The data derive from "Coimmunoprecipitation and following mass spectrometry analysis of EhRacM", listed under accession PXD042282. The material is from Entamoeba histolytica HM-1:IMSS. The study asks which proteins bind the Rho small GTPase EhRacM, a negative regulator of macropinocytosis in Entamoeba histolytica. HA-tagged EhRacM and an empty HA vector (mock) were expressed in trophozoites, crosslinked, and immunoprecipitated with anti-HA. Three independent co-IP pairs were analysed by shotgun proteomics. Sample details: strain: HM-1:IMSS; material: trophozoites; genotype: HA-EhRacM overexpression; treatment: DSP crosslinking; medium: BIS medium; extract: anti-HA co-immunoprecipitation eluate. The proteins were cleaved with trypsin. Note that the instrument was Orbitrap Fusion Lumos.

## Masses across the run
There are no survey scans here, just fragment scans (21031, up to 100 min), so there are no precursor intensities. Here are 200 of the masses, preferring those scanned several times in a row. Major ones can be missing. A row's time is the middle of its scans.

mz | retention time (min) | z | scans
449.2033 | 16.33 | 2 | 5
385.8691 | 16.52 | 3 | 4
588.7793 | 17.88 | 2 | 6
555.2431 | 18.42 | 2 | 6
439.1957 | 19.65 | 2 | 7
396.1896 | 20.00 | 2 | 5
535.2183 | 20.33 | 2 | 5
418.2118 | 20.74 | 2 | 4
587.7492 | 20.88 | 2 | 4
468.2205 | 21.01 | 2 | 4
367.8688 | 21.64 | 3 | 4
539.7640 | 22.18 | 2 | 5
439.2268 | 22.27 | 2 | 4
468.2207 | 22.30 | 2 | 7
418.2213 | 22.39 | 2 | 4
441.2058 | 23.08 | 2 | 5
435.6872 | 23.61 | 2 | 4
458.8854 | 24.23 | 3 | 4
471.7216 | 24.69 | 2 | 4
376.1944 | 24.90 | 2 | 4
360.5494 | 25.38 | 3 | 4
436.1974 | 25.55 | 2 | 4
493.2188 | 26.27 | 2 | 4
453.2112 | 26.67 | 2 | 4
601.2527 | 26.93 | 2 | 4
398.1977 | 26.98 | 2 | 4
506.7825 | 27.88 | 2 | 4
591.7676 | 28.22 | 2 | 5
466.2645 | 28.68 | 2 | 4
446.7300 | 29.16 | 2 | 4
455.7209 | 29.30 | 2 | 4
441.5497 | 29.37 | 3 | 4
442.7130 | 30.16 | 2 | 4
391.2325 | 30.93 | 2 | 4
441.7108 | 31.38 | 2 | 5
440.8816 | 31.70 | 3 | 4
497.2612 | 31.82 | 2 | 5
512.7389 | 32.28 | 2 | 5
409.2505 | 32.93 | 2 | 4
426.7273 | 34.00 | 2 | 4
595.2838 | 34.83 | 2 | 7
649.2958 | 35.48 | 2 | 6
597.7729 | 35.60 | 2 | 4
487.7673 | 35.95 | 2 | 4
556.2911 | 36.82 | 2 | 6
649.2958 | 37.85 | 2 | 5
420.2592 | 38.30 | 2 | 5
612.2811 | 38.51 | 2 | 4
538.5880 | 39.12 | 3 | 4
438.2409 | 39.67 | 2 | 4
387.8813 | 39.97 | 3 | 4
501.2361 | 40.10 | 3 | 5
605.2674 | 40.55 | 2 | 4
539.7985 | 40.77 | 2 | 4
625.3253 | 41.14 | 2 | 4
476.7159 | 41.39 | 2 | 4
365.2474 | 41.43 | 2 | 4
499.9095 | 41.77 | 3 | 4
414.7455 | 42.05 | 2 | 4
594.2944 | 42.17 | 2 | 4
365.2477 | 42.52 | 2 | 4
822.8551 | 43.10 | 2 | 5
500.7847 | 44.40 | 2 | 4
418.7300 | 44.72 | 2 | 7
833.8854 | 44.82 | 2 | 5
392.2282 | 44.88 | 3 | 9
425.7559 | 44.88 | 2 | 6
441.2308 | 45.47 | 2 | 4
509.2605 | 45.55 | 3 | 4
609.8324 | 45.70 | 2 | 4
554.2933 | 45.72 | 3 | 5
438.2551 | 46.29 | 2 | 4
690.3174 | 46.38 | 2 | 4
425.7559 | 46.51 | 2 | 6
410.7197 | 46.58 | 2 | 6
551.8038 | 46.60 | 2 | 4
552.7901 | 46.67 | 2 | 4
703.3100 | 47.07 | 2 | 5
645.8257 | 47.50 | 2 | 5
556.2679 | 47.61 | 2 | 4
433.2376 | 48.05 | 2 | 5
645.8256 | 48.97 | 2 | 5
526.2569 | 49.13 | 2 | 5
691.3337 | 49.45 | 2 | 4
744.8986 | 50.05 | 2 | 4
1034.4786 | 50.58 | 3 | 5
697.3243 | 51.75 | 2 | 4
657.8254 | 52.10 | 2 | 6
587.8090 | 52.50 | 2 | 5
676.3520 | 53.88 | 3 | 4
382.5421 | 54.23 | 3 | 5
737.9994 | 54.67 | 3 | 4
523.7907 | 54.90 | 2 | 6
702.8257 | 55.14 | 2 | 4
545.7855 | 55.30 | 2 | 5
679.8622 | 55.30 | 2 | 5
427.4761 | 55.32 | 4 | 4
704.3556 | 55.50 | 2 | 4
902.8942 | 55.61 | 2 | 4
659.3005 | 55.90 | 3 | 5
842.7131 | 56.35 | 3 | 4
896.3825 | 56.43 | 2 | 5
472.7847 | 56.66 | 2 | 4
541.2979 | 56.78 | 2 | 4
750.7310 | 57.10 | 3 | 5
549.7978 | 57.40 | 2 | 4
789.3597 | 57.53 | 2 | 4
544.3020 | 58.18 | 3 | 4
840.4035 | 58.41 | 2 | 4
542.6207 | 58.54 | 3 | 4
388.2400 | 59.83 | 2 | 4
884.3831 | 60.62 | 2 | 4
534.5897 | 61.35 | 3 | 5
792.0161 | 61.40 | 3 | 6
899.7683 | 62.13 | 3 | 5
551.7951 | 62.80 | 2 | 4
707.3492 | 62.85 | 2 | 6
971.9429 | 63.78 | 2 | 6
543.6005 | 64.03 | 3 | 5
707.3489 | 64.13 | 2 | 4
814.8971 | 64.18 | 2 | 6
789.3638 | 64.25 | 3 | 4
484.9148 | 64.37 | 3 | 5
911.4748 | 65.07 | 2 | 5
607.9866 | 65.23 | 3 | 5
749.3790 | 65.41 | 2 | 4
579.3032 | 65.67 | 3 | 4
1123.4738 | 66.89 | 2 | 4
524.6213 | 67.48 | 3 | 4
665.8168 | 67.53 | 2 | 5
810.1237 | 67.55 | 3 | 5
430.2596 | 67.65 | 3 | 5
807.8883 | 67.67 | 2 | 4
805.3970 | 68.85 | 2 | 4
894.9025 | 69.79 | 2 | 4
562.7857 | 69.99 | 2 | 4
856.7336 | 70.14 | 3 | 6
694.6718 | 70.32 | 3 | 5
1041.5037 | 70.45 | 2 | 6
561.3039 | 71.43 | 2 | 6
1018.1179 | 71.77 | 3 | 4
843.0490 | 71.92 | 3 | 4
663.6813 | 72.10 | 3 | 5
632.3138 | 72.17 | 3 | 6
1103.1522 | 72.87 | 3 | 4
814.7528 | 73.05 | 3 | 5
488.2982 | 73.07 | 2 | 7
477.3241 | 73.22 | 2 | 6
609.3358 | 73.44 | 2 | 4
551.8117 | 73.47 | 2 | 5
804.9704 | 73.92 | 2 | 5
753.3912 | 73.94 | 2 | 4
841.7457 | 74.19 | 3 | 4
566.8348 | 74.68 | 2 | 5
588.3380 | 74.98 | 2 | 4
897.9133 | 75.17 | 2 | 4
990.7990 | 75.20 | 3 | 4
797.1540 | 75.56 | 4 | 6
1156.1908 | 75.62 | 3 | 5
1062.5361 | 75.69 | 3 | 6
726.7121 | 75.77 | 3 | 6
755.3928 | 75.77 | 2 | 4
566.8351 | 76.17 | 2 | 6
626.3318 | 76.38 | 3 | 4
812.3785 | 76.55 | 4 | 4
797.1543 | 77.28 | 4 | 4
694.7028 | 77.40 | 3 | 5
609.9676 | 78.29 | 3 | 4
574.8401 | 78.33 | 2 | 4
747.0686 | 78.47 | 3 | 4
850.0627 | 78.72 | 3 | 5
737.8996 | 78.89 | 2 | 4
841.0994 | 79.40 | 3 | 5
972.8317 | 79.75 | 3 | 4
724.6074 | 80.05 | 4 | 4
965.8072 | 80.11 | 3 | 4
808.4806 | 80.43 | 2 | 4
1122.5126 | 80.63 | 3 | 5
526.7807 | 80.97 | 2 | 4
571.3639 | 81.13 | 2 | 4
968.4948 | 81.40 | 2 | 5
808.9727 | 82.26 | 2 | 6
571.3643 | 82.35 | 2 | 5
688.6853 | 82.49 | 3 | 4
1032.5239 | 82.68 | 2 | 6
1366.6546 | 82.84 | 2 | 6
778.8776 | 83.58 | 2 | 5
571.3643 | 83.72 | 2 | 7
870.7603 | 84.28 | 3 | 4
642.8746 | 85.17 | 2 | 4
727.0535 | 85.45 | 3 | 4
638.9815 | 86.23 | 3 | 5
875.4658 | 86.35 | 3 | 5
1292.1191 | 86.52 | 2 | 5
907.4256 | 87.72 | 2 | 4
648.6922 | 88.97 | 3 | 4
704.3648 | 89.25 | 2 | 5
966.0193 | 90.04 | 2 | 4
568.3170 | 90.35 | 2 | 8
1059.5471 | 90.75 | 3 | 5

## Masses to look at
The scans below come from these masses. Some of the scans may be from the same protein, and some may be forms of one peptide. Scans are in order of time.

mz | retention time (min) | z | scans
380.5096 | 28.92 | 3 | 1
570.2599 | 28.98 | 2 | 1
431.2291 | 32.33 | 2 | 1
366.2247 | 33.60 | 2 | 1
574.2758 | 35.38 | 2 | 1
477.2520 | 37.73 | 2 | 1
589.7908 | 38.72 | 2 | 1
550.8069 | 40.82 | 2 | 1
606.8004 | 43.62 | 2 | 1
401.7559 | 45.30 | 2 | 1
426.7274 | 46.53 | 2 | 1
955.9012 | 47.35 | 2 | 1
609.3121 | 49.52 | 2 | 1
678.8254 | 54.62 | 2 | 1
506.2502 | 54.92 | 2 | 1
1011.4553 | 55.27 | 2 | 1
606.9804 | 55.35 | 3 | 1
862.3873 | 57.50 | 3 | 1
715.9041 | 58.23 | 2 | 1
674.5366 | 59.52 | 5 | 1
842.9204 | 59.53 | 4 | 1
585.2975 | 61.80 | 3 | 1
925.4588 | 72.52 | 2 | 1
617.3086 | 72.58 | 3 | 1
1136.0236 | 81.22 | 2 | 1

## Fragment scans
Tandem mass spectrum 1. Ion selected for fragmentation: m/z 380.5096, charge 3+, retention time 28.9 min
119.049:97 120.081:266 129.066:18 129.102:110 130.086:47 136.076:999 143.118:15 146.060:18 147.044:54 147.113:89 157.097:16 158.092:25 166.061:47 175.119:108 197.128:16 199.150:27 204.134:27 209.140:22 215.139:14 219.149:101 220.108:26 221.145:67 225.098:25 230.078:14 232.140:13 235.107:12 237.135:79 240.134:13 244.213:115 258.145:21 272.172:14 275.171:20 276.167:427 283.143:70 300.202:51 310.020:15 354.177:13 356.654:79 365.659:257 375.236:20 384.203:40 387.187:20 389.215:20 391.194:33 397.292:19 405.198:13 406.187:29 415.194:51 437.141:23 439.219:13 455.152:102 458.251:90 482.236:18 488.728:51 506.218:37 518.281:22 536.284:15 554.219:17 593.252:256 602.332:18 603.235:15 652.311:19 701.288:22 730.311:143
Interpreted peaks:
- 175.119: y1
- 276.167: y2
- 391.194: y3
- 506.218: y4
- 593.252: y5
- 730.311: y6
- 365.659: y6 2+
- 415.194: y7 2+
- 488.728: y8 2+
- 158.092: y1-NH3
- 356.654: y6-H2O 2+
- 406.187: y7-H2O 2+
- 283.143: a2
- 209.140: int. VH-CO
- 225.098: int. HS
- 237.135: int. VH
- 384.203: int. FVH
- 455.152: int. HSDD
- 120.081: immonium F
- 136.076: immonium Y
Top candidate: YFVHSDDTR (prob. 99%)
Protein: WD repeat protein (EHI_118160, C4LZ00)

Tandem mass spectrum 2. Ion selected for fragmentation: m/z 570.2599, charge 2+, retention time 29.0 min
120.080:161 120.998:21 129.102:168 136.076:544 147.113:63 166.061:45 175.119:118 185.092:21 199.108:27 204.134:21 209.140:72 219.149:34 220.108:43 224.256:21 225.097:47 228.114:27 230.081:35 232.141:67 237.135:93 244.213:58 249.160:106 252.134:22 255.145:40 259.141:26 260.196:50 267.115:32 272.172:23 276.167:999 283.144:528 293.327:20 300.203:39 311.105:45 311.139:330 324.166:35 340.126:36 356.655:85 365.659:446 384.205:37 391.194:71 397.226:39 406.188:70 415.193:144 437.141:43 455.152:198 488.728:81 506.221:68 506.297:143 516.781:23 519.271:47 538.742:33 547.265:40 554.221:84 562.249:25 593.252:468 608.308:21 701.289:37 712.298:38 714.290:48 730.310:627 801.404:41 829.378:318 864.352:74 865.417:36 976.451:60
The same neutral mass as scan 1, at another charge and at about the same time. Recurring here: scan 1's y2, y3, y4, y5, y6, y6 2+, y7 2+ and y8 2+.
Interpreted peaks:
- 175.119: y1
- 276.167: y2
- 391.194: y3
- 506.221: y4
- 593.252: y5
- 730.310: y6
- 365.659: y6 2+
- 829.378: y7
- 415.193: y7 2+
- 976.451: y8
- 488.728: y8 2+
- 311.139: b2
- 547.265: b4
- 864.352: b7
- 259.141: y2-NH3
- 712.298: y6-H2O
- 356.655: y6-H2O 2+
- 406.188: y7-H2O 2+
- 283.144: a2
- 519.271: a4
- 209.140: int. VH-CO
- 225.097: int. HS
- 237.135: int. VH
- 324.166: int. VHS
- 340.126: int. HSD
- 384.205: int. FVH
- 455.152: int. HSDD
- 120.080: immonium F
- 136.076: immonium Y
Top candidate: YFVHSDDTR (prob. 99%)
Protein: WD repeat protein (EHI_118160, C4LZ00)

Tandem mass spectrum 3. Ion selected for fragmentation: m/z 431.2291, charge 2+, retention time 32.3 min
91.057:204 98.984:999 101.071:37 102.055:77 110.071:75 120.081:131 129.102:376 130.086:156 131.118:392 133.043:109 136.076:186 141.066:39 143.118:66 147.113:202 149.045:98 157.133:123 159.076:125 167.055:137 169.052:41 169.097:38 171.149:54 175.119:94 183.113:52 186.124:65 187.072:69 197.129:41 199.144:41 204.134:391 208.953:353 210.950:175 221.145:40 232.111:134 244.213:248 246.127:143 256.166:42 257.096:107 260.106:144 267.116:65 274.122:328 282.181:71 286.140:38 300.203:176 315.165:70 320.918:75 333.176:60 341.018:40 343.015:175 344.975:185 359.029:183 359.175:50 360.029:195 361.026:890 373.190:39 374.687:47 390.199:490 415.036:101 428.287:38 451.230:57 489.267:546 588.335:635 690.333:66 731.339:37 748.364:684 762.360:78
Interpreted peaks:
- 147.113: y1
- 204.134: y2
- 333.176: y3
- 390.199: y4
- 489.267: y5
- 588.335: y6
- 748.364: y7
- 374.687: y7 2+
- 274.122: b2
- 373.190: b3
- 129.102: y1-H2O
- 130.086: y1-NH3
- 186.124: y2-H2O
- 315.165: y3-H2O
- 731.339: y7-NH3
- 246.127: a2
- 256.166: int. VVG
- 286.140: int. VGE
- 359.175: int. C(cam)VV
- 102.055: immonium E
- 133.043: immonium C(cam)
Top candidate: IC(cam)VVGEGK (prob. 99%)
Protein: WD repeat protein (EHI_118160, C4LZ00)

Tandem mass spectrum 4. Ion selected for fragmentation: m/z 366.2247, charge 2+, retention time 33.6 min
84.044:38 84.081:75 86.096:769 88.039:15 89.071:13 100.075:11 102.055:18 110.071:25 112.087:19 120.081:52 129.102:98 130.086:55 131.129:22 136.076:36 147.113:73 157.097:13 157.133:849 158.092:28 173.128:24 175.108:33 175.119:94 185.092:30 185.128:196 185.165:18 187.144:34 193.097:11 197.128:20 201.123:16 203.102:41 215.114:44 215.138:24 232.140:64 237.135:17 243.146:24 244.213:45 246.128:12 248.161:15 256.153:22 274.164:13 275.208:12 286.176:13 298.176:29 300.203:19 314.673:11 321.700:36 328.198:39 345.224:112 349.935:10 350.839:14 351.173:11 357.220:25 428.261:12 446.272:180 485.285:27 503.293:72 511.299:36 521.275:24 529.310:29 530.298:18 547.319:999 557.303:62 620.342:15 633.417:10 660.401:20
Interpreted peaks:
- 175.119: y1
- 232.140: y2
- 345.224: y3
- 446.272: y4
- 547.319: y5
- 274.164: y5 2+
- 660.401: y6
- 185.128: b2
- 286.176: b3
- 158.092: y1-NH3
- 215.114: y2-NH3
- 328.198: y3-NH3
- 428.261: y4-H2O
- 529.310: y5-H2O
- 530.298: y5-NH3
- 321.700: y6-H2O 2+
- 157.133: a2
- 357.220: parent-H2O 2+
- 175.108: int. TT-CO
- 185.092: int. TT-H2O
- 187.144: int. IT-CO
- 197.128: int. IT-H2O
- 203.102: int. TT
- 215.138: int. IT
- 86.096: immonium L/I
- 112.087: immonium R-NH3
Top candidate: AITTLGR (prob. 99%)
Protein: WD repeat protein (EHI_118160, C4LZ00)

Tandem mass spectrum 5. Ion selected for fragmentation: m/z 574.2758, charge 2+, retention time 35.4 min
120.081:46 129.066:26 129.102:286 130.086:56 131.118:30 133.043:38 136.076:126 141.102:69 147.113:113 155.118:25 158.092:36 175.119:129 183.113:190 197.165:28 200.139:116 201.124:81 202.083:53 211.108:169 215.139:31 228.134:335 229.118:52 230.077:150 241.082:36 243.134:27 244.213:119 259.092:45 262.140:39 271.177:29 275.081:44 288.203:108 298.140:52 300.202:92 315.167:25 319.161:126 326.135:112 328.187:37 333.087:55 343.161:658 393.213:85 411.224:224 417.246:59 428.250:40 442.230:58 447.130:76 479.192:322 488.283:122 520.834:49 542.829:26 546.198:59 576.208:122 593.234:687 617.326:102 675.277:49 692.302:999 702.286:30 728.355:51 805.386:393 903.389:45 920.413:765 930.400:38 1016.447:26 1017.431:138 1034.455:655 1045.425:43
Interpreted peaks:
- 147.113: y1
- 262.140: y2
- 319.161: y3
- 479.192: y4
- 593.234: y5
- 692.302: y6
- 805.386: y7
- 920.413: y8
- 1034.455: y9
- 228.134: b2
- 343.161: b3
- 129.102: y1-H2O
- 130.086: y1-NH3
- 576.208: y5-NH3
- 675.277: y6-NH3
- 903.389: y8-NH3
- 1016.447: y9-H2O
- 1017.431: y9-NH3
- 211.108: b2-NH3
- 326.135: b3-NH3
- 200.139: a2
- 315.167: a3
- 201.124: int. DI-CO
- 202.083: int. ND-CO
- 229.118: int. DI
- 230.077: int. ND
- 275.081: int. NC(cam)
- 328.187: int. DIV
- 333.087: int. C(cam)GD
- 442.230: int. NDIV
- 447.130: int. NC(cam)GD
- 133.043: immonium C(cam)
Top candidate: INDIVNC(cam)GDK (prob. 99%)
Protein: WD repeat protein (EHI_118160, C4LZ00)

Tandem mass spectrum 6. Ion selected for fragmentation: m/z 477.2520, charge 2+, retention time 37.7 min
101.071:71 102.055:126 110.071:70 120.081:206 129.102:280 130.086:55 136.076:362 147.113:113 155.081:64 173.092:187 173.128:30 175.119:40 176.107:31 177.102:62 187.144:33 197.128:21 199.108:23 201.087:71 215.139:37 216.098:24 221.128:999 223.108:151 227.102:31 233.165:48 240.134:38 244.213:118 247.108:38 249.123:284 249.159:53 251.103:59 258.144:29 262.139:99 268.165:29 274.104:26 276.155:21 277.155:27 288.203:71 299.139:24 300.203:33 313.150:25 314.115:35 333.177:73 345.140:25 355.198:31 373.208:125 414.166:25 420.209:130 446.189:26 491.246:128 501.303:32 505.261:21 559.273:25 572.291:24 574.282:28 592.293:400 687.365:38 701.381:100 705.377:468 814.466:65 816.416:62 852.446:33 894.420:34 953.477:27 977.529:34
Interpreted peaks:
- 147.113: y1
- 262.139: y2
- 333.177: y3
- 420.209: y4
- 491.246: y5
- 592.293: y6
- 705.377: y7
- 852.446: y8
- 249.123: b2
- 129.102: y1-H2O
- 130.086: y1-NH3
- 574.282: y6-H2O
- 687.365: y7-H2O
- 221.128: a2
- 155.081: int. TA-H2O
- 173.092: int. TA
- 187.144: int. IT-CO
- 197.128: int. IT-H2O
- 215.139: int. IT
- 274.104: int. SAD
- 345.140: int. ASAD
- 373.208: int. ITAS
- 120.081: immonium F
Top candidate: TFITASADK (prob. 99%)
Protein: WD repeat protein (EHI_118160, C4LZ00)

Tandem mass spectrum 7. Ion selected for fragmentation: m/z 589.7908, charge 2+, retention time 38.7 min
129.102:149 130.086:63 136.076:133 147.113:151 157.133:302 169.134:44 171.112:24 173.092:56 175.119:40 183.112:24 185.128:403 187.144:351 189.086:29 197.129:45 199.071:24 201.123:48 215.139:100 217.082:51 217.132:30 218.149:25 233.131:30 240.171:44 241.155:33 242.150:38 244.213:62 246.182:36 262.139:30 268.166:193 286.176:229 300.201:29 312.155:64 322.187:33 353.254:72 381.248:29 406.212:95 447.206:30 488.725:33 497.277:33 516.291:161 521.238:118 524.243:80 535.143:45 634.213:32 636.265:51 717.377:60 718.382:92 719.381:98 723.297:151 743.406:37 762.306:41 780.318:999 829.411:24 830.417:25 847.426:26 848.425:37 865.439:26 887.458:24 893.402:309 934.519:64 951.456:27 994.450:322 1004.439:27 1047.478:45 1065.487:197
Interpreted peaks:
- 147.113: y1
- 246.182: y2
- 406.212: y3
- 521.238: y4
- 636.265: y5
- 723.297: y6
- 780.318: y7
- 893.402: y8
- 447.206: y8 2+
- 994.450: y9
- 1065.487: y10
- 185.128: b2
- 286.176: b3
- 129.102: y1-H2O
- 130.086: y1-NH3
- 762.306: y7-H2O
- 488.725: y9-H2O 2+
- 1047.478: y10-H2O
- 524.243: y10-H2O 2+
- 268.166: b3-H2O
- 381.248: b4-H2O
- 157.133: a2
- 171.112: int. LG
- 173.092: int. AT
- 187.144: int. TL-CO
- 197.129: int. TL-H2O
- 215.139: int. TL
Top candidate: IATLGSDDC(cam)VK (prob. 99%)
Protein: WD repeat protein (EHI_118160, C4LZ00)

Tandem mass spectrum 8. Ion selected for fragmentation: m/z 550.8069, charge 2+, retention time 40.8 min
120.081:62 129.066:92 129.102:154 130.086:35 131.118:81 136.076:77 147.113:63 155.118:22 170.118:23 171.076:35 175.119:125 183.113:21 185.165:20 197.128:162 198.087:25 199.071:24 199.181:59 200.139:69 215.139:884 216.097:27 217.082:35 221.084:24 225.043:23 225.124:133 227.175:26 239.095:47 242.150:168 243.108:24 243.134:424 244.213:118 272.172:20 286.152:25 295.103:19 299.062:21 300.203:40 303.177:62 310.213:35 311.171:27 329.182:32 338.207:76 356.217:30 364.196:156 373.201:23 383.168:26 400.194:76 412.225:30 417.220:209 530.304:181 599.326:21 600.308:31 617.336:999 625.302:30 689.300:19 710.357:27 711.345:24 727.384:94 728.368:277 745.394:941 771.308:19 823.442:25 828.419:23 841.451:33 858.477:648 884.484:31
Interpreted peaks:
- 175.119: y1
- 303.177: y2
- 417.220: y3
- 530.304: y4
- 617.336: y5
- 745.394: y6
- 373.201: y6 2+
- 858.477: y7
- 243.134: b2
- 356.217: b3
- 286.152: y2-NH3
- 400.194: y3-NH3
- 599.326: y5-H2O
- 600.308: y5-NH3
- 727.384: y6-H2O
- 728.368: y6-NH3
- 364.196: y6-H2O 2+
- 841.451: y7-NH3
- 225.124: b2-H2O
- 338.207: b3-H2O
- 215.139: a2
- 198.087: int. QS-H2O
- 199.181: int. II-CO
- 216.097: int. QS
- 227.175: int. II
- 242.150: int. IQ
- 243.108: int. NQ
- 311.171: int. IQS-H2O
- 329.182: int. IQS
Top candidate: EIIQSINQR (prob. 99%)
Protein: WD repeat protein (EHI_118160, C4LZ00)

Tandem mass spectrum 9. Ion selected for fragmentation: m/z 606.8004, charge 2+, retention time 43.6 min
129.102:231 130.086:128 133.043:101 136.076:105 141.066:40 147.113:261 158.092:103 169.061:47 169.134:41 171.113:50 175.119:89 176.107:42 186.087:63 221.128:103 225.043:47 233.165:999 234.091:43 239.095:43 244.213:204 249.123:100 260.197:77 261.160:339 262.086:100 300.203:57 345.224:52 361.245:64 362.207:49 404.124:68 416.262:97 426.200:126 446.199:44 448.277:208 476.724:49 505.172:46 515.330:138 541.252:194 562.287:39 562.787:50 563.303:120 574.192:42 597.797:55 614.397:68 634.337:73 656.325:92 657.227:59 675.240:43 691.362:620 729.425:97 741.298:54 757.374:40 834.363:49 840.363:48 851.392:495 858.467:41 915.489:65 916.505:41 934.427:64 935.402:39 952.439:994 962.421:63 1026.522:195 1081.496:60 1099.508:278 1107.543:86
Interpreted peaks:
- 147.113: y1
- 260.197: y2
- 361.245: y3
- 448.277: y4
- 563.303: y5
- 634.337: y6
- 691.362: y7
- 851.392: y8
- 426.200: y8 2+
- 952.439: y9
- 476.724: y9 2+
- 1099.508: y10
- 261.160: b2
- 362.207: b3
- 129.102: y1-H2O
- 130.086: y1-NH3
- 834.363: y8-NH3
- 934.427: y9-H2O
- 1081.496: y10-H2O
- 541.252: y10-H2O 2+
- 233.165: a2
- 597.797: parent-H2O 2+
- 221.128: int. FT-CO
- 234.091: int. TC(cam)-CO
- 249.123: int. FT
- 262.086: int. TC(cam)
- 404.124: int. C(cam)GAD
- 133.043: immonium C(cam)
Top candidate: IFTC(cam)GADSTIK (prob. 99%)
Protein: WD repeat protein (EHI_118160, C4LZ00)

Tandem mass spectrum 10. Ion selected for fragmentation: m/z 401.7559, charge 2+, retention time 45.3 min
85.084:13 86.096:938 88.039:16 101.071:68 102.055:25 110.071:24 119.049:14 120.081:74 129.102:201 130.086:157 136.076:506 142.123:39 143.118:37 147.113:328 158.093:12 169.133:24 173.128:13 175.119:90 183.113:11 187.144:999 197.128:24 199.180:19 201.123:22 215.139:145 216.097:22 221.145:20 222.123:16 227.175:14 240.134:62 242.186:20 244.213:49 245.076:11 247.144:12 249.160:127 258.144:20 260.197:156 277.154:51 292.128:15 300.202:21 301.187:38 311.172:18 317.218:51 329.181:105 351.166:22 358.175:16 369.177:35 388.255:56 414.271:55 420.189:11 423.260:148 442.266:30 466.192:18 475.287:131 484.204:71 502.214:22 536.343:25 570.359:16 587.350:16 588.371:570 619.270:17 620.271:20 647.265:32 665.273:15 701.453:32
Interpreted peaks:
- 147.113: y1
- 260.197: y2
- 317.218: y3
- 388.255: y4
- 475.287: y5
- 588.371: y6
- 701.453: y7
- 215.139: b2
- 129.102: y1-H2O
- 130.086: y1-NH3
- 242.186: y2-H2O
- 570.359: y6-H2O
- 197.128: b2-H2O
- 187.144: a2
- 173.128: int. LS-CO
- 183.113: int. LS-H2O
- 199.180: int. IL-CO
- 201.123: int. LS
- 216.097: int. SAG
- 227.175: int. IL
- 329.181: int. LSAG
- 86.096: immonium L/I
Top candidate: TILSAGIK (prob. 99%)
Protein: WD repeat protein (EHI_118160, C4LZ00)
Probable co-eluting peptide: EKEDYIYLK (3+, m/z 400.88): b2 258.144, y3 423.260, b4 502.214, y4 536.343, b5 665.273

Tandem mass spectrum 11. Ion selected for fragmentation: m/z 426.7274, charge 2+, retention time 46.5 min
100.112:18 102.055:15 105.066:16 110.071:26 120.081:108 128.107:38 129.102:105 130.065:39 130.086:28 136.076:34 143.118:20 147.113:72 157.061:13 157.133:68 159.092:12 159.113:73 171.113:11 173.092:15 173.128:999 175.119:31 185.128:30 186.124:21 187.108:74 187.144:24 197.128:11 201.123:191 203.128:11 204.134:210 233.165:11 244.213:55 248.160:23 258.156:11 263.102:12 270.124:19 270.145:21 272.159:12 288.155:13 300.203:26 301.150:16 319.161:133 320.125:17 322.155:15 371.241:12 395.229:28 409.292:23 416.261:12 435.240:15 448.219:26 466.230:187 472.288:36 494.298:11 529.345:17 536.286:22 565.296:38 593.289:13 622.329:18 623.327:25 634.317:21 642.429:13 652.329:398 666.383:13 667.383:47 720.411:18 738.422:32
Interpreted peaks:
- 147.113: y1
- 204.134: y2
- 319.161: y3
- 466.230: y4
- 565.296: y5
- 652.329: y6
- 201.123: b2
- 288.155: b3
- 129.102: y1-H2O
- 130.086: y1-NH3
- 186.124: y2-H2O
- 187.108: y2-NH3
- 301.150: y3-H2O
- 448.219: y4-H2O
- 634.317: y6-H2O
- 270.145: b3-H2O
- 173.128: a2
- 263.102: int. FD
- 320.125: int. FDG
- 120.081: immonium F
Top candidate: SISVFDGK (prob. 99%)
Protein: WD repeat protein (EHI_118160, C4LZ00)

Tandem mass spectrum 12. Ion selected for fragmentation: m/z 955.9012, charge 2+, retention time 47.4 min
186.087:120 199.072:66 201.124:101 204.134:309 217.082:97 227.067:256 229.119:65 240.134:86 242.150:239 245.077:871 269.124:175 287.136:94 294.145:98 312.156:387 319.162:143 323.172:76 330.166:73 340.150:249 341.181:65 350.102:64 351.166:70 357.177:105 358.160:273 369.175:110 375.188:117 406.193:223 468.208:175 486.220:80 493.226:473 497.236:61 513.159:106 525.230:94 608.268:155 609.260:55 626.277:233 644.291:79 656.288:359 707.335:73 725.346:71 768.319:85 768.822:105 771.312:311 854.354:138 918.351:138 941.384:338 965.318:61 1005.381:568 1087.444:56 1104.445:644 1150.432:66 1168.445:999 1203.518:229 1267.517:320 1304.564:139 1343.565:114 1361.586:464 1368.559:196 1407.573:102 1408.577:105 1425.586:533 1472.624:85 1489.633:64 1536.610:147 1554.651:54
Interpreted peaks:
- 204.134: y2
- 319.162: y3
- 406.193: y4
- 493.226: y5
- 656.288: y6
- 771.312: y7
- 918.351: y8
- 1005.381: y9
- 1168.445: y10
- 1267.517: y11
- 1368.559: y12
- 1425.586: y13
- 245.077: b2
- 358.160: b3
- 486.220: b4
- 644.291: b6
- 854.354: y8-CH4SO
- 941.384: y9-CH4SO
- 1104.445: y10-CH4SO
- 1150.432: y10-H2O
- 1203.518: y11-CH4SO
- 1304.564: y12-CH4SO
- 1361.586: y13-CH4SO
- 1407.573: y13-H2O
- 1536.610: y14-NH3
- 768.319: y14-H2O 2+
- 227.067: b2-H2O
- 340.150: b3-H2O
- 468.208: b4-H2O
- 525.230: b5-H2O
- 626.277: b6-H2O
- 725.346: b7-H2O
- 217.082: a2
- 330.166: a3
- 186.087: int. QG
- 201.124: int. TV
- 229.119: int. DI
- 242.150: int. IQ
- 269.124: int. QGT-H2O
- 287.136: int. QGT
- 350.102: int. SM(ox)D
- 357.177: int. DIQ
- 768.822: y14-H2O 2+ 13C
- 1408.577: y13-H2O 13C
Top candidate: EDIQGTVYSM(ox)DYSSDGK (prob. 99%)
Protein: WD repeat protein (EHI_118160, C4LZ00)

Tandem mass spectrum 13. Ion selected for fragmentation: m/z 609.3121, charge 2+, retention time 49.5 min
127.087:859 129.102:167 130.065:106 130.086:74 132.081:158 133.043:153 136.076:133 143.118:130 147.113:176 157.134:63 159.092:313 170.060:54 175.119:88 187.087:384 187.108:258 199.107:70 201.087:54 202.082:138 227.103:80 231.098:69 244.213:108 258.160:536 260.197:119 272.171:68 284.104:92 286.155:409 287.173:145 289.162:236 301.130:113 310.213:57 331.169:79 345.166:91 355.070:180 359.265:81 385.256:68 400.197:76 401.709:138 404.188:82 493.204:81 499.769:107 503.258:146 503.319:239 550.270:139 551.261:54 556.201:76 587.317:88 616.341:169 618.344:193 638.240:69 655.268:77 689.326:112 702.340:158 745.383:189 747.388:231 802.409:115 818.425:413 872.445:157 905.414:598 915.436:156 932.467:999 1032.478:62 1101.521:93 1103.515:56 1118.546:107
Interpreted peaks:
- 147.113: y1
- 260.197: y2
- 359.265: y3
- 503.319: y5
- 618.344: y6
- 747.388: y7
- 818.425: y8
- 932.467: y9
- 1118.546: y10
- 286.155: b2
- 400.197: b3
- 129.102: y1-H2O
- 130.086: y1-NH3
- 915.436: y9-NH3
- 1101.521: y10-NH3
- 551.261: y10-NH3 2+
- 258.160: a2
- 159.092: immonium W
Top candidate: VWNAEDGSVIK (prob. 99%)
Protein: WD repeat protein (EHI_118160, C4LZ00)
Probable co-eluting peptide: SGGIC(cam)EIVDNR (2+, m/z 610.29): y1 175.119, b3 202.082, y2 289.162, y3 404.188, y4 503.258, y5 616.341, y6 745.383, y7 905.414

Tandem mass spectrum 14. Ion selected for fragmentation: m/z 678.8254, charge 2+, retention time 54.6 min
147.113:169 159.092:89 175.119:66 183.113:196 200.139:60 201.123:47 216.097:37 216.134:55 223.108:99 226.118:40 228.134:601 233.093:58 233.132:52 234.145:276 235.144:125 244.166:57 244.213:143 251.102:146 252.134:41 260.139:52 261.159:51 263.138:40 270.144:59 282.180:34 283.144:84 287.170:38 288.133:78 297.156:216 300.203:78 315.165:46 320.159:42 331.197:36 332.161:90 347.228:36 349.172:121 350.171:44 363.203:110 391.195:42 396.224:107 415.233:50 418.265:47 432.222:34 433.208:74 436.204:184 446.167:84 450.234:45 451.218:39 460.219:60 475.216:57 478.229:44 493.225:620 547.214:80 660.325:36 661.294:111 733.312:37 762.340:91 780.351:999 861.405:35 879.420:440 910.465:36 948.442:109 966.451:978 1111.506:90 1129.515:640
Interpreted peaks:
- 147.113: y1
- 234.145: y2
- 349.172: y3
- 436.204: y4
- 493.225: y5
- 780.351: y7
- 879.420: y8
- 966.451: y9
- 1129.515: y10
- 228.134: b3
- 391.195: b4
- 478.229: b5
- 216.134: y2-H2O
- 475.216: y5-H2O
- 661.294: y6-H2O
- 762.340: y7-H2O
- 861.405: y8-H2O
- 948.442: y9-H2O
- 1111.506: y10-H2O
- 460.219: b5-H2O
- 200.139: a3
- 363.203: a4
- 450.234: a5
- 183.113: int. VT-H2O
- 201.123: int. VT
- 223.108: int. YS-CO
- 233.093: int. YS-H2O
- 235.144: int. VY-CO
- 251.102: int. YS
- 260.139: int. TW-CO
- 263.138: int. VY
- 288.133: int. TW
- 320.159: int. GVY
- 332.161: int. VYS-H2O
- 350.171: int. VYS
- 446.167: int. WGSD
- 451.218: int. YSVT
- 159.092: immonium W
Top candidate: AGVYSVTWGSDSK (prob. 99%)
Protein: WD repeat protein (EHI_118160, C4LZ00)

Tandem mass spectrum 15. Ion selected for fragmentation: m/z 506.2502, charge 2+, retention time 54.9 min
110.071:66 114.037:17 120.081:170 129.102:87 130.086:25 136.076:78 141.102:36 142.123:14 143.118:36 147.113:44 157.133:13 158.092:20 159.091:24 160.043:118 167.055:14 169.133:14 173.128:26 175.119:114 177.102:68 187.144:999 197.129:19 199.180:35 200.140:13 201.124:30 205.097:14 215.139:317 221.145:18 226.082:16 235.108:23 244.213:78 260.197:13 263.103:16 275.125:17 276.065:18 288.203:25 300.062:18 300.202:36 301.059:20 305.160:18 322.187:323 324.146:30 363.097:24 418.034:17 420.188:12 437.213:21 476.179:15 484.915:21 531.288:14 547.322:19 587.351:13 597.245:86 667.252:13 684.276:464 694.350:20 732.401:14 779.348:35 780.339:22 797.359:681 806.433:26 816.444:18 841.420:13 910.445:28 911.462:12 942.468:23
Interpreted peaks:
- 175.119: y1
- 322.187: y2
- 437.213: y3
- 597.245: y4
- 684.276: y5
- 797.359: y6
- 910.445: y7
- 215.139: b2
- 158.092: y1-NH3
- 305.160: y2-NH3
- 420.188: y3-NH3
- 667.252: y5-NH3
- 779.348: y6-H2O
- 780.339: y6-NH3
- 197.129: b2-H2O
- 187.144: a2
- 173.128: int. LS-CO
- 201.124: int. LS
- 235.108: int. DF-CO
- 263.103: int. DF
- 276.065: int. C(cam)D
- 363.097: int. SC(cam)D
- 476.179: int. LSC(cam)D
- 120.081: immonium F
Top candidate: TLLSC(cam)DFR (prob. 99%)
Protein: WD repeat protein (EHI_118160, C4LZ00)

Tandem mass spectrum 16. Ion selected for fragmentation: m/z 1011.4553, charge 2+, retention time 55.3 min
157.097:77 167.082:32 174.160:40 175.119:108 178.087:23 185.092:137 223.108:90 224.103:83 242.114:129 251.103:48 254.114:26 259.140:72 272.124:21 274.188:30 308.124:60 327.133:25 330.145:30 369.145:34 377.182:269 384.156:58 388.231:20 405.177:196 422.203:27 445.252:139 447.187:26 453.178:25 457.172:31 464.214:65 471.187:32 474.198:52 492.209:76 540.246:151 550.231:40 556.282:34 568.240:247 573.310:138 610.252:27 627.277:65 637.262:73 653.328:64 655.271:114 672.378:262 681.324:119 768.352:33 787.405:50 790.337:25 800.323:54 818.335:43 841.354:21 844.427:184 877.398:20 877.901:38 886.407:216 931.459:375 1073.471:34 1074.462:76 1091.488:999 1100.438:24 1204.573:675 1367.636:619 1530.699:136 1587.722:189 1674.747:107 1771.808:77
Interpreted peaks:
- 175.119: y1
- 274.188: y2
- 388.231: y3
- 445.252: y4
- 573.310: y5
- 672.378: y6
- 787.405: y7
- 844.427: y8
- 931.459: y9
- 1091.488: y10
- 1204.573: y11
- 1367.636: y12
- 1530.699: y13
- 1587.722: y14
- 1674.747: y15
- 1771.808: y16
- 886.407: y16 2+
- 251.103: b2
- 492.209: b5
- 655.271: b6
- 818.335: b7
- 556.282: y5-NH3
- 1073.471: y10-H2O
- 1074.462: y10-NH3
- 877.398: y16-H2O 2+
- 877.901: y16-NH3 2+
- 330.145: b3-H2O
- 474.198: b5-H2O
- 637.262: b6-H2O
- 800.323: b7-H2O
- 223.108: a2
- 464.214: a5
- 627.277: a6
- 790.337: a7
- 157.097: int. SP-CO
- 167.082: int. SP-H2O
- 185.092: int. SP
- 224.103: int. PSG-H2O
- 242.114: int. PSG
- 254.114: int. SPS-H2O
- 272.124: int. SPS
- 308.124: int. SGY
- 327.133: int. YY
- 384.156: int. GYY
- 405.177: int. PSGY
- 471.187: int. SGYY
- 568.240: int. PSGYY
- 681.324: int. PSGYYI
Top candidate: YSPSGYYIC(cam)SGDVQGNVR (prob. 99%)
Protein: WD repeat protein (EHI_118160, C4LZ00)

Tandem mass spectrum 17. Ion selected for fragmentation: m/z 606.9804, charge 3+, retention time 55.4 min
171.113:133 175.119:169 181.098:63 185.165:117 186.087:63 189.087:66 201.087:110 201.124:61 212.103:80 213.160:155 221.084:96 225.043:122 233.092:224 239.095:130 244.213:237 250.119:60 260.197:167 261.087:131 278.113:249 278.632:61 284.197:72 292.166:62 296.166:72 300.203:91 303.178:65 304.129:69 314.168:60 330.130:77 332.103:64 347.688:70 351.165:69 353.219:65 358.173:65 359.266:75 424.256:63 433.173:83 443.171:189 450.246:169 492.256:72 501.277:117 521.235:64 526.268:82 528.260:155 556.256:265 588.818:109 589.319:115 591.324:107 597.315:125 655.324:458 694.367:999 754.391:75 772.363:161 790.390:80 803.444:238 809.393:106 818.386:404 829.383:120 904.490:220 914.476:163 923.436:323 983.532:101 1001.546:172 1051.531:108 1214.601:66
Interpreted peaks:
- 260.197: y2
- 359.266: y3
- 803.444: y7
- 904.490: y8
- 1001.546: y9
- 501.277: y9 2+
- 443.171: b4
- 556.256: b5
- 278.632: b5 2+
- 655.324: b6
- 818.386: b7
- 983.532: y9-H2O
- 492.256: b5-CH4SO
- 591.324: b6-CH4SO
- 754.391: b7-CH4SO
- 278.113: a3
- 528.260: a5
- 790.390: a7
- 332.103: int. GNC(cam)
Top candidate: M(ox)GTHIVYPTGNC(cam)IVIK (prob. 99%)
Protein: WD repeat protein (EHI_118160, C4LZ00)

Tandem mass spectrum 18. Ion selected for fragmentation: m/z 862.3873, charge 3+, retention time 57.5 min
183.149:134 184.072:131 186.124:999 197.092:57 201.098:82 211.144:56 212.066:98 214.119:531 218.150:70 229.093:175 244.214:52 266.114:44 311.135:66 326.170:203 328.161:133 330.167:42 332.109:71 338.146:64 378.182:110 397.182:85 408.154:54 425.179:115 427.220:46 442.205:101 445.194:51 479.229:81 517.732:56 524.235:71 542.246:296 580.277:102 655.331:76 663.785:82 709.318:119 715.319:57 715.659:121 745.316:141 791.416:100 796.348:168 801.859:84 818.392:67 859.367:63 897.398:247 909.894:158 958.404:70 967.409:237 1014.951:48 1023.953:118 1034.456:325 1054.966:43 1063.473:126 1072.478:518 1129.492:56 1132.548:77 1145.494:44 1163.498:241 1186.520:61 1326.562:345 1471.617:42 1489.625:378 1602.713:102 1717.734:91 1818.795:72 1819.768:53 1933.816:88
Interpreted peaks:
- 218.150: y2
- 378.182: y3
- 479.229: y4
- 580.277: y5
- 709.318: y6
- 796.348: y7
- 897.398: y8
- 1034.456: y9
- 517.732: y9 2+
- 1163.498: y10
- 1326.562: y11
- 663.785: y11 2+
- 1489.625: y12
- 745.316: y12 2+
- 1602.713: y13
- 801.859: y13 2+
- 1717.734: y14
- 859.367: y14 2+
- 1818.795: y15
- 909.894: y15 2+
- 1933.816: y16
- 967.409: y16 2+
- 1023.953: y17 2+
- 1072.478: y18 2+
- 1129.492: y19 2+
- 1186.520: y20 2+
- 214.119: b2
- 328.161: b3
- 442.205: b4
- 1145.494: y10-H2O
- 1471.617: y12-H2O
- 958.404: y16-H2O 2+
- 1014.951: y17-H2O 2+
- 1063.473: y18-H2O 2+
- 197.092: b2-NH3
- 311.135: b3-NH3
- 425.179: b4-NH3
- 186.124: a2
- 183.149: int. PL-CO
- 201.098: int. NN-CO
- 211.144: int. PL
- 229.093: int. NN
- 326.170: int. PLD
- 330.167: int. LDT
- 332.109: int. DTD
- 427.220: int. PLDT
- 445.194: int. LDTD
- 542.246: int. PLDTD
- 655.331: int. PLDTDI
Top candidate: NVNNPLDTDIYYEHTSETTC(cam)AK (prob. 99%)
Protein: WD repeat protein (EHI_118160, C4LZ00)

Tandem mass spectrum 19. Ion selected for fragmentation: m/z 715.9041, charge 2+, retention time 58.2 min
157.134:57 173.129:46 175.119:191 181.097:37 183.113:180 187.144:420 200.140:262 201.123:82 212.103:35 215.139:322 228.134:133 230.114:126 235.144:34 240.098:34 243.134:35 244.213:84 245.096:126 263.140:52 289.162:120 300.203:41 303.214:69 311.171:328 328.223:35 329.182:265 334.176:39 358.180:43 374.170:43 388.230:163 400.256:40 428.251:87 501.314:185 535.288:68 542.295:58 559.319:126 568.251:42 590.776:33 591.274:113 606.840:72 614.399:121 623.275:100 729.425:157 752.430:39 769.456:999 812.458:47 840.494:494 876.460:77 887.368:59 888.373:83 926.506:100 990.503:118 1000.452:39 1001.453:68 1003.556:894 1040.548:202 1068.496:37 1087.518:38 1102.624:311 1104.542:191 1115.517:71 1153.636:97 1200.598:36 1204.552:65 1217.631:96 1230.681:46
Interpreted peaks:
- 175.119: y1
- 559.319: y5
- 769.456: y7
- 840.494: y8
- 1003.556: y9
- 1102.624: y10
- 1230.681: y11
- 201.123: b2
- 329.182: b3
- 428.251: b4
- 542.295: y5-NH3
- 752.430: y7-NH3
- 606.840: y11-H2O 2+
- 183.113: b2-H2O
- 311.171: b3-H2O
- 173.129: a2
- 400.256: a4
- 200.140: int. QV-CO
- 212.103: int. TQ-H2O
- 228.134: int. QV
- 230.114: int. TQ
- 235.144: int. VY-CO
- 263.140: int. VY
- 334.176: int. VYA
Top candidate: VTQVYAPLPSVTR (prob. 99%)
Protein: WD repeat protein (EHI_118160, C4LZ00)
Probable co-eluting peptide: TLLNNM(ox)DIIVNR (2+, m/z 716.38): b2 215.139, y2 289.162, b3 328.223, y3 388.230, y4 501.314, y5 614.399, y6 729.425, y7 876.460, y8 990.503, y9 1104.542, y10 1217.631

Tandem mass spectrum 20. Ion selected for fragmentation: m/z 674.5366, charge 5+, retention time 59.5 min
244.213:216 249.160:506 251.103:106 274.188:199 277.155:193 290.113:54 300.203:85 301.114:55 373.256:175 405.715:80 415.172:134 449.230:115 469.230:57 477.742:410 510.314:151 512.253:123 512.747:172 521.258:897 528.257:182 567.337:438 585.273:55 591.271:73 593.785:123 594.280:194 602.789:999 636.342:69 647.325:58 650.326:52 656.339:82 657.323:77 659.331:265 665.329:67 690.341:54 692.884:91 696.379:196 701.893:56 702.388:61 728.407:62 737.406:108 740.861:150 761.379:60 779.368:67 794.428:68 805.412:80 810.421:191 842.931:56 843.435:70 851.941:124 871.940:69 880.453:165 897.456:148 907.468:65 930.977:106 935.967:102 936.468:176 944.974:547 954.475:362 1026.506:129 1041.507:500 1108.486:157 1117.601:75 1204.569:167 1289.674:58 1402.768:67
Interpreted peaks:
- 274.188: y2
- 373.256: y3
- 510.314: y4
- 567.337: y5
- 696.379: y6
- 810.421: y7
- 405.715: y7 2+
- 897.456: y8
- 449.230: y8 2+
- 954.475: y9
- 477.742: y9 2+
- 1041.507: y10
- 521.258: y10 2+
- 1204.569: y11
- 602.789: y11 2+
- 659.331: y12 2+
- 740.861: y13 2+
- 665.329: b6
- 779.368: b7
- 907.468: b8
- 1117.601: b10
- 1289.674: b12
- 1402.768: b13
- 701.893: b13 2+
- 737.406: b14 2+
- 794.428: b15 2+
- 851.941: b16 2+
- 880.453: b17 2+
- 944.974: b18 2+
- 1026.506: b19 2+
- 936.468: y9-H2O
- 469.230: y9-NH3 2+
- 512.253: y10-H2O 2+
- 512.747: y10-NH3 2+
- 593.785: y11-H2O 2+
- 594.280: y11-NH3 2+
- 650.326: y12-H2O 2+
- 636.342: b12-H2O 2+
- 692.884: b13-H2O 2+
- 728.407: b14-H2O 2+
- 842.931: b16-H2O 2+
- 843.435: b16-NH3 2+
- 871.940: b17-NH3 2+
- 935.967: b18-H2O 2+
- 249.160: int. YL-CO
- 251.103: int. YS
- 277.155: int. YL
- 301.114: int. AND
- 702.388: b13 2+ 13C
Top candidate: EVIEGHNKPITALANDGEYLYSGSNEGHVVR (prob. 99%)
Protein: WD repeat protein (EHI_118160, C4LZ00)

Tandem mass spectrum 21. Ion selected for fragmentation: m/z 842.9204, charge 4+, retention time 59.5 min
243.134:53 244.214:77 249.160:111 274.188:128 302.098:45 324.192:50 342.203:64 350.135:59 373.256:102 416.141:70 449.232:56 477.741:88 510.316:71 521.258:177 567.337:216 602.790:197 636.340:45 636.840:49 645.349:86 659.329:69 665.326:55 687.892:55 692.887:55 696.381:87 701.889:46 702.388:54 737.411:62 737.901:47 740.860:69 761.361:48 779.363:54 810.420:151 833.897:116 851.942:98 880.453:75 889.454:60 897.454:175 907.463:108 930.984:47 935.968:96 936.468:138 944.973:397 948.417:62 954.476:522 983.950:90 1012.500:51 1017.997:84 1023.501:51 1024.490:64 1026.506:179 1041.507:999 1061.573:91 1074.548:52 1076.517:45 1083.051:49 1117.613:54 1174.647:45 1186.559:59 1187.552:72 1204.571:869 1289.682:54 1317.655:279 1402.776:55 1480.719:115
The same neutral mass as scan 20, in a different charge state and at about the same time. Recurring here: that scan's y9, y9 2+, y10, y10 2+, y11, y11 2+, y12 2+ and y13 2+.
Interpreted peaks:
- 274.188: y2
- 373.256: y3
- 510.316: y4
- 567.337: y5
- 696.381: y6
- 810.420: y7
- 897.454: y8
- 449.232: y8 2+
- 954.476: y9
- 477.741: y9 2+
- 1041.507: y10
- 521.258: y10 2+
- 1204.571: y11
- 602.790: y11 2+
- 1317.655: y12
- 659.329: y12 2+
- 1480.719: y13
- 740.860: y13 2+
- 833.897: y15 2+
- 983.950: y18 2+
- 342.203: b3
- 665.326: b6
- 779.363: b7
- 907.463: b8
- 1289.682: b12
- 645.349: b12 2+
- 1402.776: b13
- 701.889: b13 2+
- 737.411: b14 2+
- 851.942: b16 2+
- 880.453: b17 2+
- 944.973: b18 2+
- 1026.506: b19 2+
- 1083.051: b20 2+
- 936.468: y9-H2O
- 1023.501: y10-H2O
- 1024.490: y10-NH3
- 1186.559: y11-H2O
- 1187.552: y11-NH3
- 324.192: b3-H2O
- 761.361: b7-H2O
- 889.454: b8-H2O
- 636.340: b12-H2O 2+
- 636.840: b12-NH3 2+
- 692.887: b13-H2O 2+
- 935.968: b18-H2O 2+
- 1017.997: b19-NH3 2+
- 243.134: int. IE
- 302.098: int. DGE
- 350.135: int. GEY
- 416.141: int. NDGE
- 702.388: b13 2+ 13C
Top candidate: EVIEGHNKPITALANDGEYLYSGSNEGHVVR (prob. 99%)
Protein: WD repeat protein (EHI_118160, C4LZ00)

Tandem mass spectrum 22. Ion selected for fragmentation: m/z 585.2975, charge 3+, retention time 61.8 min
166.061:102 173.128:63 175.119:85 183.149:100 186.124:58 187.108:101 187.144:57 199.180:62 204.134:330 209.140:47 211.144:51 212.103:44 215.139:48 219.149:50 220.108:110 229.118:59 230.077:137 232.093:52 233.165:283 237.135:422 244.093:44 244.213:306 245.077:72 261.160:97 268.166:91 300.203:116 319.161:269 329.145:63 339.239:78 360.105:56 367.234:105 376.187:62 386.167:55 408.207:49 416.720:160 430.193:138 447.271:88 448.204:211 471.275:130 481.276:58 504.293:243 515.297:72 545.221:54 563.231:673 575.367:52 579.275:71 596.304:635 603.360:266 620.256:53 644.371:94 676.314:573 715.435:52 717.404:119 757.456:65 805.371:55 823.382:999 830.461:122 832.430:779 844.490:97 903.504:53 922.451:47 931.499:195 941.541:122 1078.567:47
Interpreted peaks:
- 204.134: y2
- 319.161: y3
- 448.204: y4
- 563.231: y5
- 676.314: y6
- 823.382: y7
- 922.451: y8
- 237.135: b2
- 447.271: b4
- 504.293: b5
- 603.360: b6
- 717.404: b7
- 832.430: b8
- 416.720: b8 2+
- 931.499: b9
- 1078.567: b10
- 186.124: y2-H2O
- 187.108: y2-NH3
- 430.193: y4-H2O
- 545.221: y5-H2O
- 805.371: y7-H2O
- 408.207: b8-NH3 2+
- 209.140: a2
- 575.367: a6
- 903.504: a9
- 183.149: int. PL-CO
- 211.144: int. PL
- 229.118: int. ID
- 230.077: int. ND
- 233.165: int. FI-CO
- 245.077: int. DE
- 261.160: int. FI
- 268.166: int. PLG
- 329.145: int. VND
- 360.105: int. DED
- 367.234: int. PLGV
- 376.187: int. FID
- 386.167: int. GVND
- 481.276: int. PLGVN
- 596.304: int. PLGVND
Top candidate: VHPLGVNDVFIDEDGK (prob. 99%)
Protein: WD repeat protein (EHI_118160, C4LZ00)
Probable co-eluting peptide: ASAPSLLDQIR (2+, m/z 585.83): y1 175.119, y5 644.371, y6 757.456, y7 844.490, y8 941.541

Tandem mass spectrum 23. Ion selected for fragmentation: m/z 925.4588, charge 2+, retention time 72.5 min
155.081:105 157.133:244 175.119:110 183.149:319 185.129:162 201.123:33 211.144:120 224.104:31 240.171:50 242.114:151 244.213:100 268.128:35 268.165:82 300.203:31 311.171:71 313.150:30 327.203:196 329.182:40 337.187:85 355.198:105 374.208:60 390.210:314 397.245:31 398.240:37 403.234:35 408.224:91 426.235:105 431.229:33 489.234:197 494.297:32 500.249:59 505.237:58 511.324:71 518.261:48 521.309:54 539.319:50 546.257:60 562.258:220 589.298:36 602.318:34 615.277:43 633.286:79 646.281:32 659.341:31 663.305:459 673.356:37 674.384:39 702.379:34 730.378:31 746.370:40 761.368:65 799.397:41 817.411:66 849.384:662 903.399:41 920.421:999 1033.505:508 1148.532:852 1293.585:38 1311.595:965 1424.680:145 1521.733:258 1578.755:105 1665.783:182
Interpreted peaks:
- 175.119: y1
- 390.210: y3
- 505.237: y4
- 562.258: y5
- 663.305: y6
- 849.384: y7
- 920.421: y8
- 1033.505: y9
- 1148.532: y10
- 1311.595: y11
- 1424.680: y12
- 1521.733: y13
- 761.368: y13 2+
- 1578.755: y14
- 1665.783: y15
- 185.129: b2
- 329.182: b4
- 426.235: b5
- 539.319: b6
- 702.379: b7
- 817.411: b8
- 646.281: y6-NH3
- 903.399: y8-NH3
- 1293.585: y11-H2O
- 311.171: b4-H2O
- 408.224: b5-H2O
- 521.309: b6-H2O
- 799.397: b8-H2O
- 157.133: a2
- 398.240: a5
- 511.324: a6
- 674.384: a7
- 155.081: int. GP
- 183.149: int. PI-CO
- 201.123: int. LS
- 211.144: int. PI
- 224.104: int. SGP-H2O
- 242.114: int. SGP
- 268.165: int. GPI
- 355.198: int. LSGP
- 374.208: int. PIY
- 431.229: int. GPIY
- 489.234: int. PIYD
- 602.318: int. PIYDI
- 673.356: int. PIYDIA
Top candidate: ALSGPIYDIAWTGDSQR (prob. 99%)
Protein: WD repeat protein (EHI_118160, C4LZ00)

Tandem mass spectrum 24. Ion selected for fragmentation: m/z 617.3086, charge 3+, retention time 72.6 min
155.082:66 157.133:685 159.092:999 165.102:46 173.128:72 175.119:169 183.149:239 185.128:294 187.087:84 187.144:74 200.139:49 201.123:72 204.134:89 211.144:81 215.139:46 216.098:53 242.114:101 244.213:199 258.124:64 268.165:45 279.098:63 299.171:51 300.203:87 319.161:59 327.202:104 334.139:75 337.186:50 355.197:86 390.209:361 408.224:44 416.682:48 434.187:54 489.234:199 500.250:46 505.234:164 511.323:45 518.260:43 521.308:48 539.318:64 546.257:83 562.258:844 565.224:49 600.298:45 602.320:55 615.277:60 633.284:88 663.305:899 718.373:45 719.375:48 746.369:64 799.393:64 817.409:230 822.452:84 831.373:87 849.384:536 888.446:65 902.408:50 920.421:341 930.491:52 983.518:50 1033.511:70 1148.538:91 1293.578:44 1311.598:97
Same neutral mass as scan 23, at another charge and at about the same time. The peaks in common include that scan's y4, y5, y6, y7, y8, y9, y10 and y11.
Interpreted peaks:
- 175.119: y1
- 390.209: y3
- 505.234: y4
- 562.258: y5
- 663.305: y6
- 849.384: y7
- 920.421: y8
- 1033.511: y9
- 1148.538: y10
- 1311.598: y11
- 185.128: b2
- 539.318: b6
- 817.409: b8
- 930.491: b9
- 831.373: y7-H2O
- 416.682: y7-NH3 2+
- 902.408: y8-H2O
- 1293.578: y11-H2O
- 408.224: b5-H2O
- 521.308: b6-H2O
- 799.393: b8-H2O
- 983.518: b10-H2O
- 157.133: a2
- 511.323: a6
- 155.082: int. GP
- 173.128: int. LS-CO
- 183.149: int. PI-CO
- 201.123: int. LS
- 211.144: int. PI
- 216.098: int. SQ
- 242.114: int. SGP
- 258.124: int. AW
- 268.165: int. GPI
- 279.098: int. YD
- 355.197: int. LSGP
- 489.234: int. PIYD
- 602.320: int. PIYDI
- 159.092: immonium W
Top candidate: ALSGPIYDIAWTGDSQR (prob. 99%)
Protein: WD repeat protein (EHI_118160, C4LZ00)

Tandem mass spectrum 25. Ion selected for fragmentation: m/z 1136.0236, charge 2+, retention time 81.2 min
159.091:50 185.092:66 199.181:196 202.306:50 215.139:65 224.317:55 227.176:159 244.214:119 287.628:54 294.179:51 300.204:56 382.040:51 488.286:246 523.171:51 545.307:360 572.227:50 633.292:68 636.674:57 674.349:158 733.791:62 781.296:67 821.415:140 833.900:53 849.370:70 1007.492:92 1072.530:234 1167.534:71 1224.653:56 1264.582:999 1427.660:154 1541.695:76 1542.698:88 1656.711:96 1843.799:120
Interpreted peaks:
- 294.179: y2
- 488.286: y4
- 545.307: y5
- 674.349: y6
- 821.415: y7
- 1007.492: y8
- 1167.534: y9
- 1264.582: y10
- 1427.660: y11
- 1541.695: y12
- 1656.711: y13
- 227.176: b2
- 199.181: a2
- 215.139: int. IT
- 159.091: immonium W
- 1542.698: y12 13C
Top candidate: LITTGEDNYPC(cam)WFEGPPFK (prob. 99%)
Protein: WD repeat protein (EHI_118160, C4LZ00)

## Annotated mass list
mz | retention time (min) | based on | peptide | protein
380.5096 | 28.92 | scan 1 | YFVHSDDTR | WD repeat protein (C4LZ00)
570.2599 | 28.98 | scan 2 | YFVHSDDTR | WD repeat protein (C4LZ00)
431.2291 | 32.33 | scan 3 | IC(cam)VVGEGK | WD repeat protein (C4LZ00)
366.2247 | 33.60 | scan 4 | AITTLGR | WD repeat protein (C4LZ00)
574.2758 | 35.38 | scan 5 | INDIVNC(cam)GDK | WD repeat protein (C4LZ00)
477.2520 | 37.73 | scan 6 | TFITASADK | WD repeat protein (C4LZ00)
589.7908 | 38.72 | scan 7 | IATLGSDDC(cam)VK | WD repeat protein (C4LZ00)
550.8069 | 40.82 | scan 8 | EIIQSINQR | WD repeat protein (C4LZ00)
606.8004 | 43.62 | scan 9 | IFTC(cam)GADSTIK | WD repeat protein (C4LZ00)
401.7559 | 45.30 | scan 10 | TILSAGIK | WD repeat protein (C4LZ00)
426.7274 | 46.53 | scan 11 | SISVFDGK | WD repeat protein (C4LZ00)
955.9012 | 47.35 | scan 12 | EDIQGTVYSM(ox)DYSSDGK | WD repeat protein (C4LZ00)
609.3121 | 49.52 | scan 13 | VWNAEDGSVIK | WD repeat protein (C4LZ00)
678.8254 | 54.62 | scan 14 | AGVYSVTWGSDSK | WD repeat protein (C4LZ00)
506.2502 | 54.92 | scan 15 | TLLSC(cam)DFR | WD repeat protein (C4LZ00)
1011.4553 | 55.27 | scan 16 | YSPSGYYIC(cam)SGDVQGNVR | WD repeat protein (C4LZ00)
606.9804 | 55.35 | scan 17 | M(ox)GTHIVYPTGNC(cam)IVIK | WD repeat protein (C4LZ00)
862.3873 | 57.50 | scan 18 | NVNNPLDTDIYYEHTSETTC(cam)AK | WD repeat protein (C4LZ00)
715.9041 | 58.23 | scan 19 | VTQVYAPLPSVTR | WD repeat protein (C4LZ00)
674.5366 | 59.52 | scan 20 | EVIEGHNKPITALANDGEYLYSGSNEGHVVR | WD repeat protein (C4LZ00)
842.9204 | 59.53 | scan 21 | EVIEGHNKPITALANDGEYLYSGSNEGHVVR | WD repeat protein (C4LZ00)
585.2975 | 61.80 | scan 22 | VHPLGVNDVFIDEDGK | WD repeat protein (C4LZ00)
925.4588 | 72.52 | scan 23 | ALSGPIYDIAWTGDSQR | WD repeat protein (C4LZ00)
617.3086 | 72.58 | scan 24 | ALSGPIYDIAWTGDSQR | WD repeat protein (C4LZ00)
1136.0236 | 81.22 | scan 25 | LITTGEDNYPC(cam)WFEGPPFK | WD repeat protein (C4LZ00)

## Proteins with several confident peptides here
- Scans 1, 2, 3, 4, 5, 6, 7, 8, 9, 10, 11, 12, 13, 14, 15, 16, 17, 18, 19, 20, 21, 22, 23, 24 and 25: 22 peptides of WD repeat protein (EHI_118160, C4LZ00). These scans cover residues 4-16, 30-85, 102-126, 150-157, 164-182, 215-222, 235-256, 260-270, 313-343, 363-383, 427-435, 448-455, 479-504 and 558-591 of its 595 residues.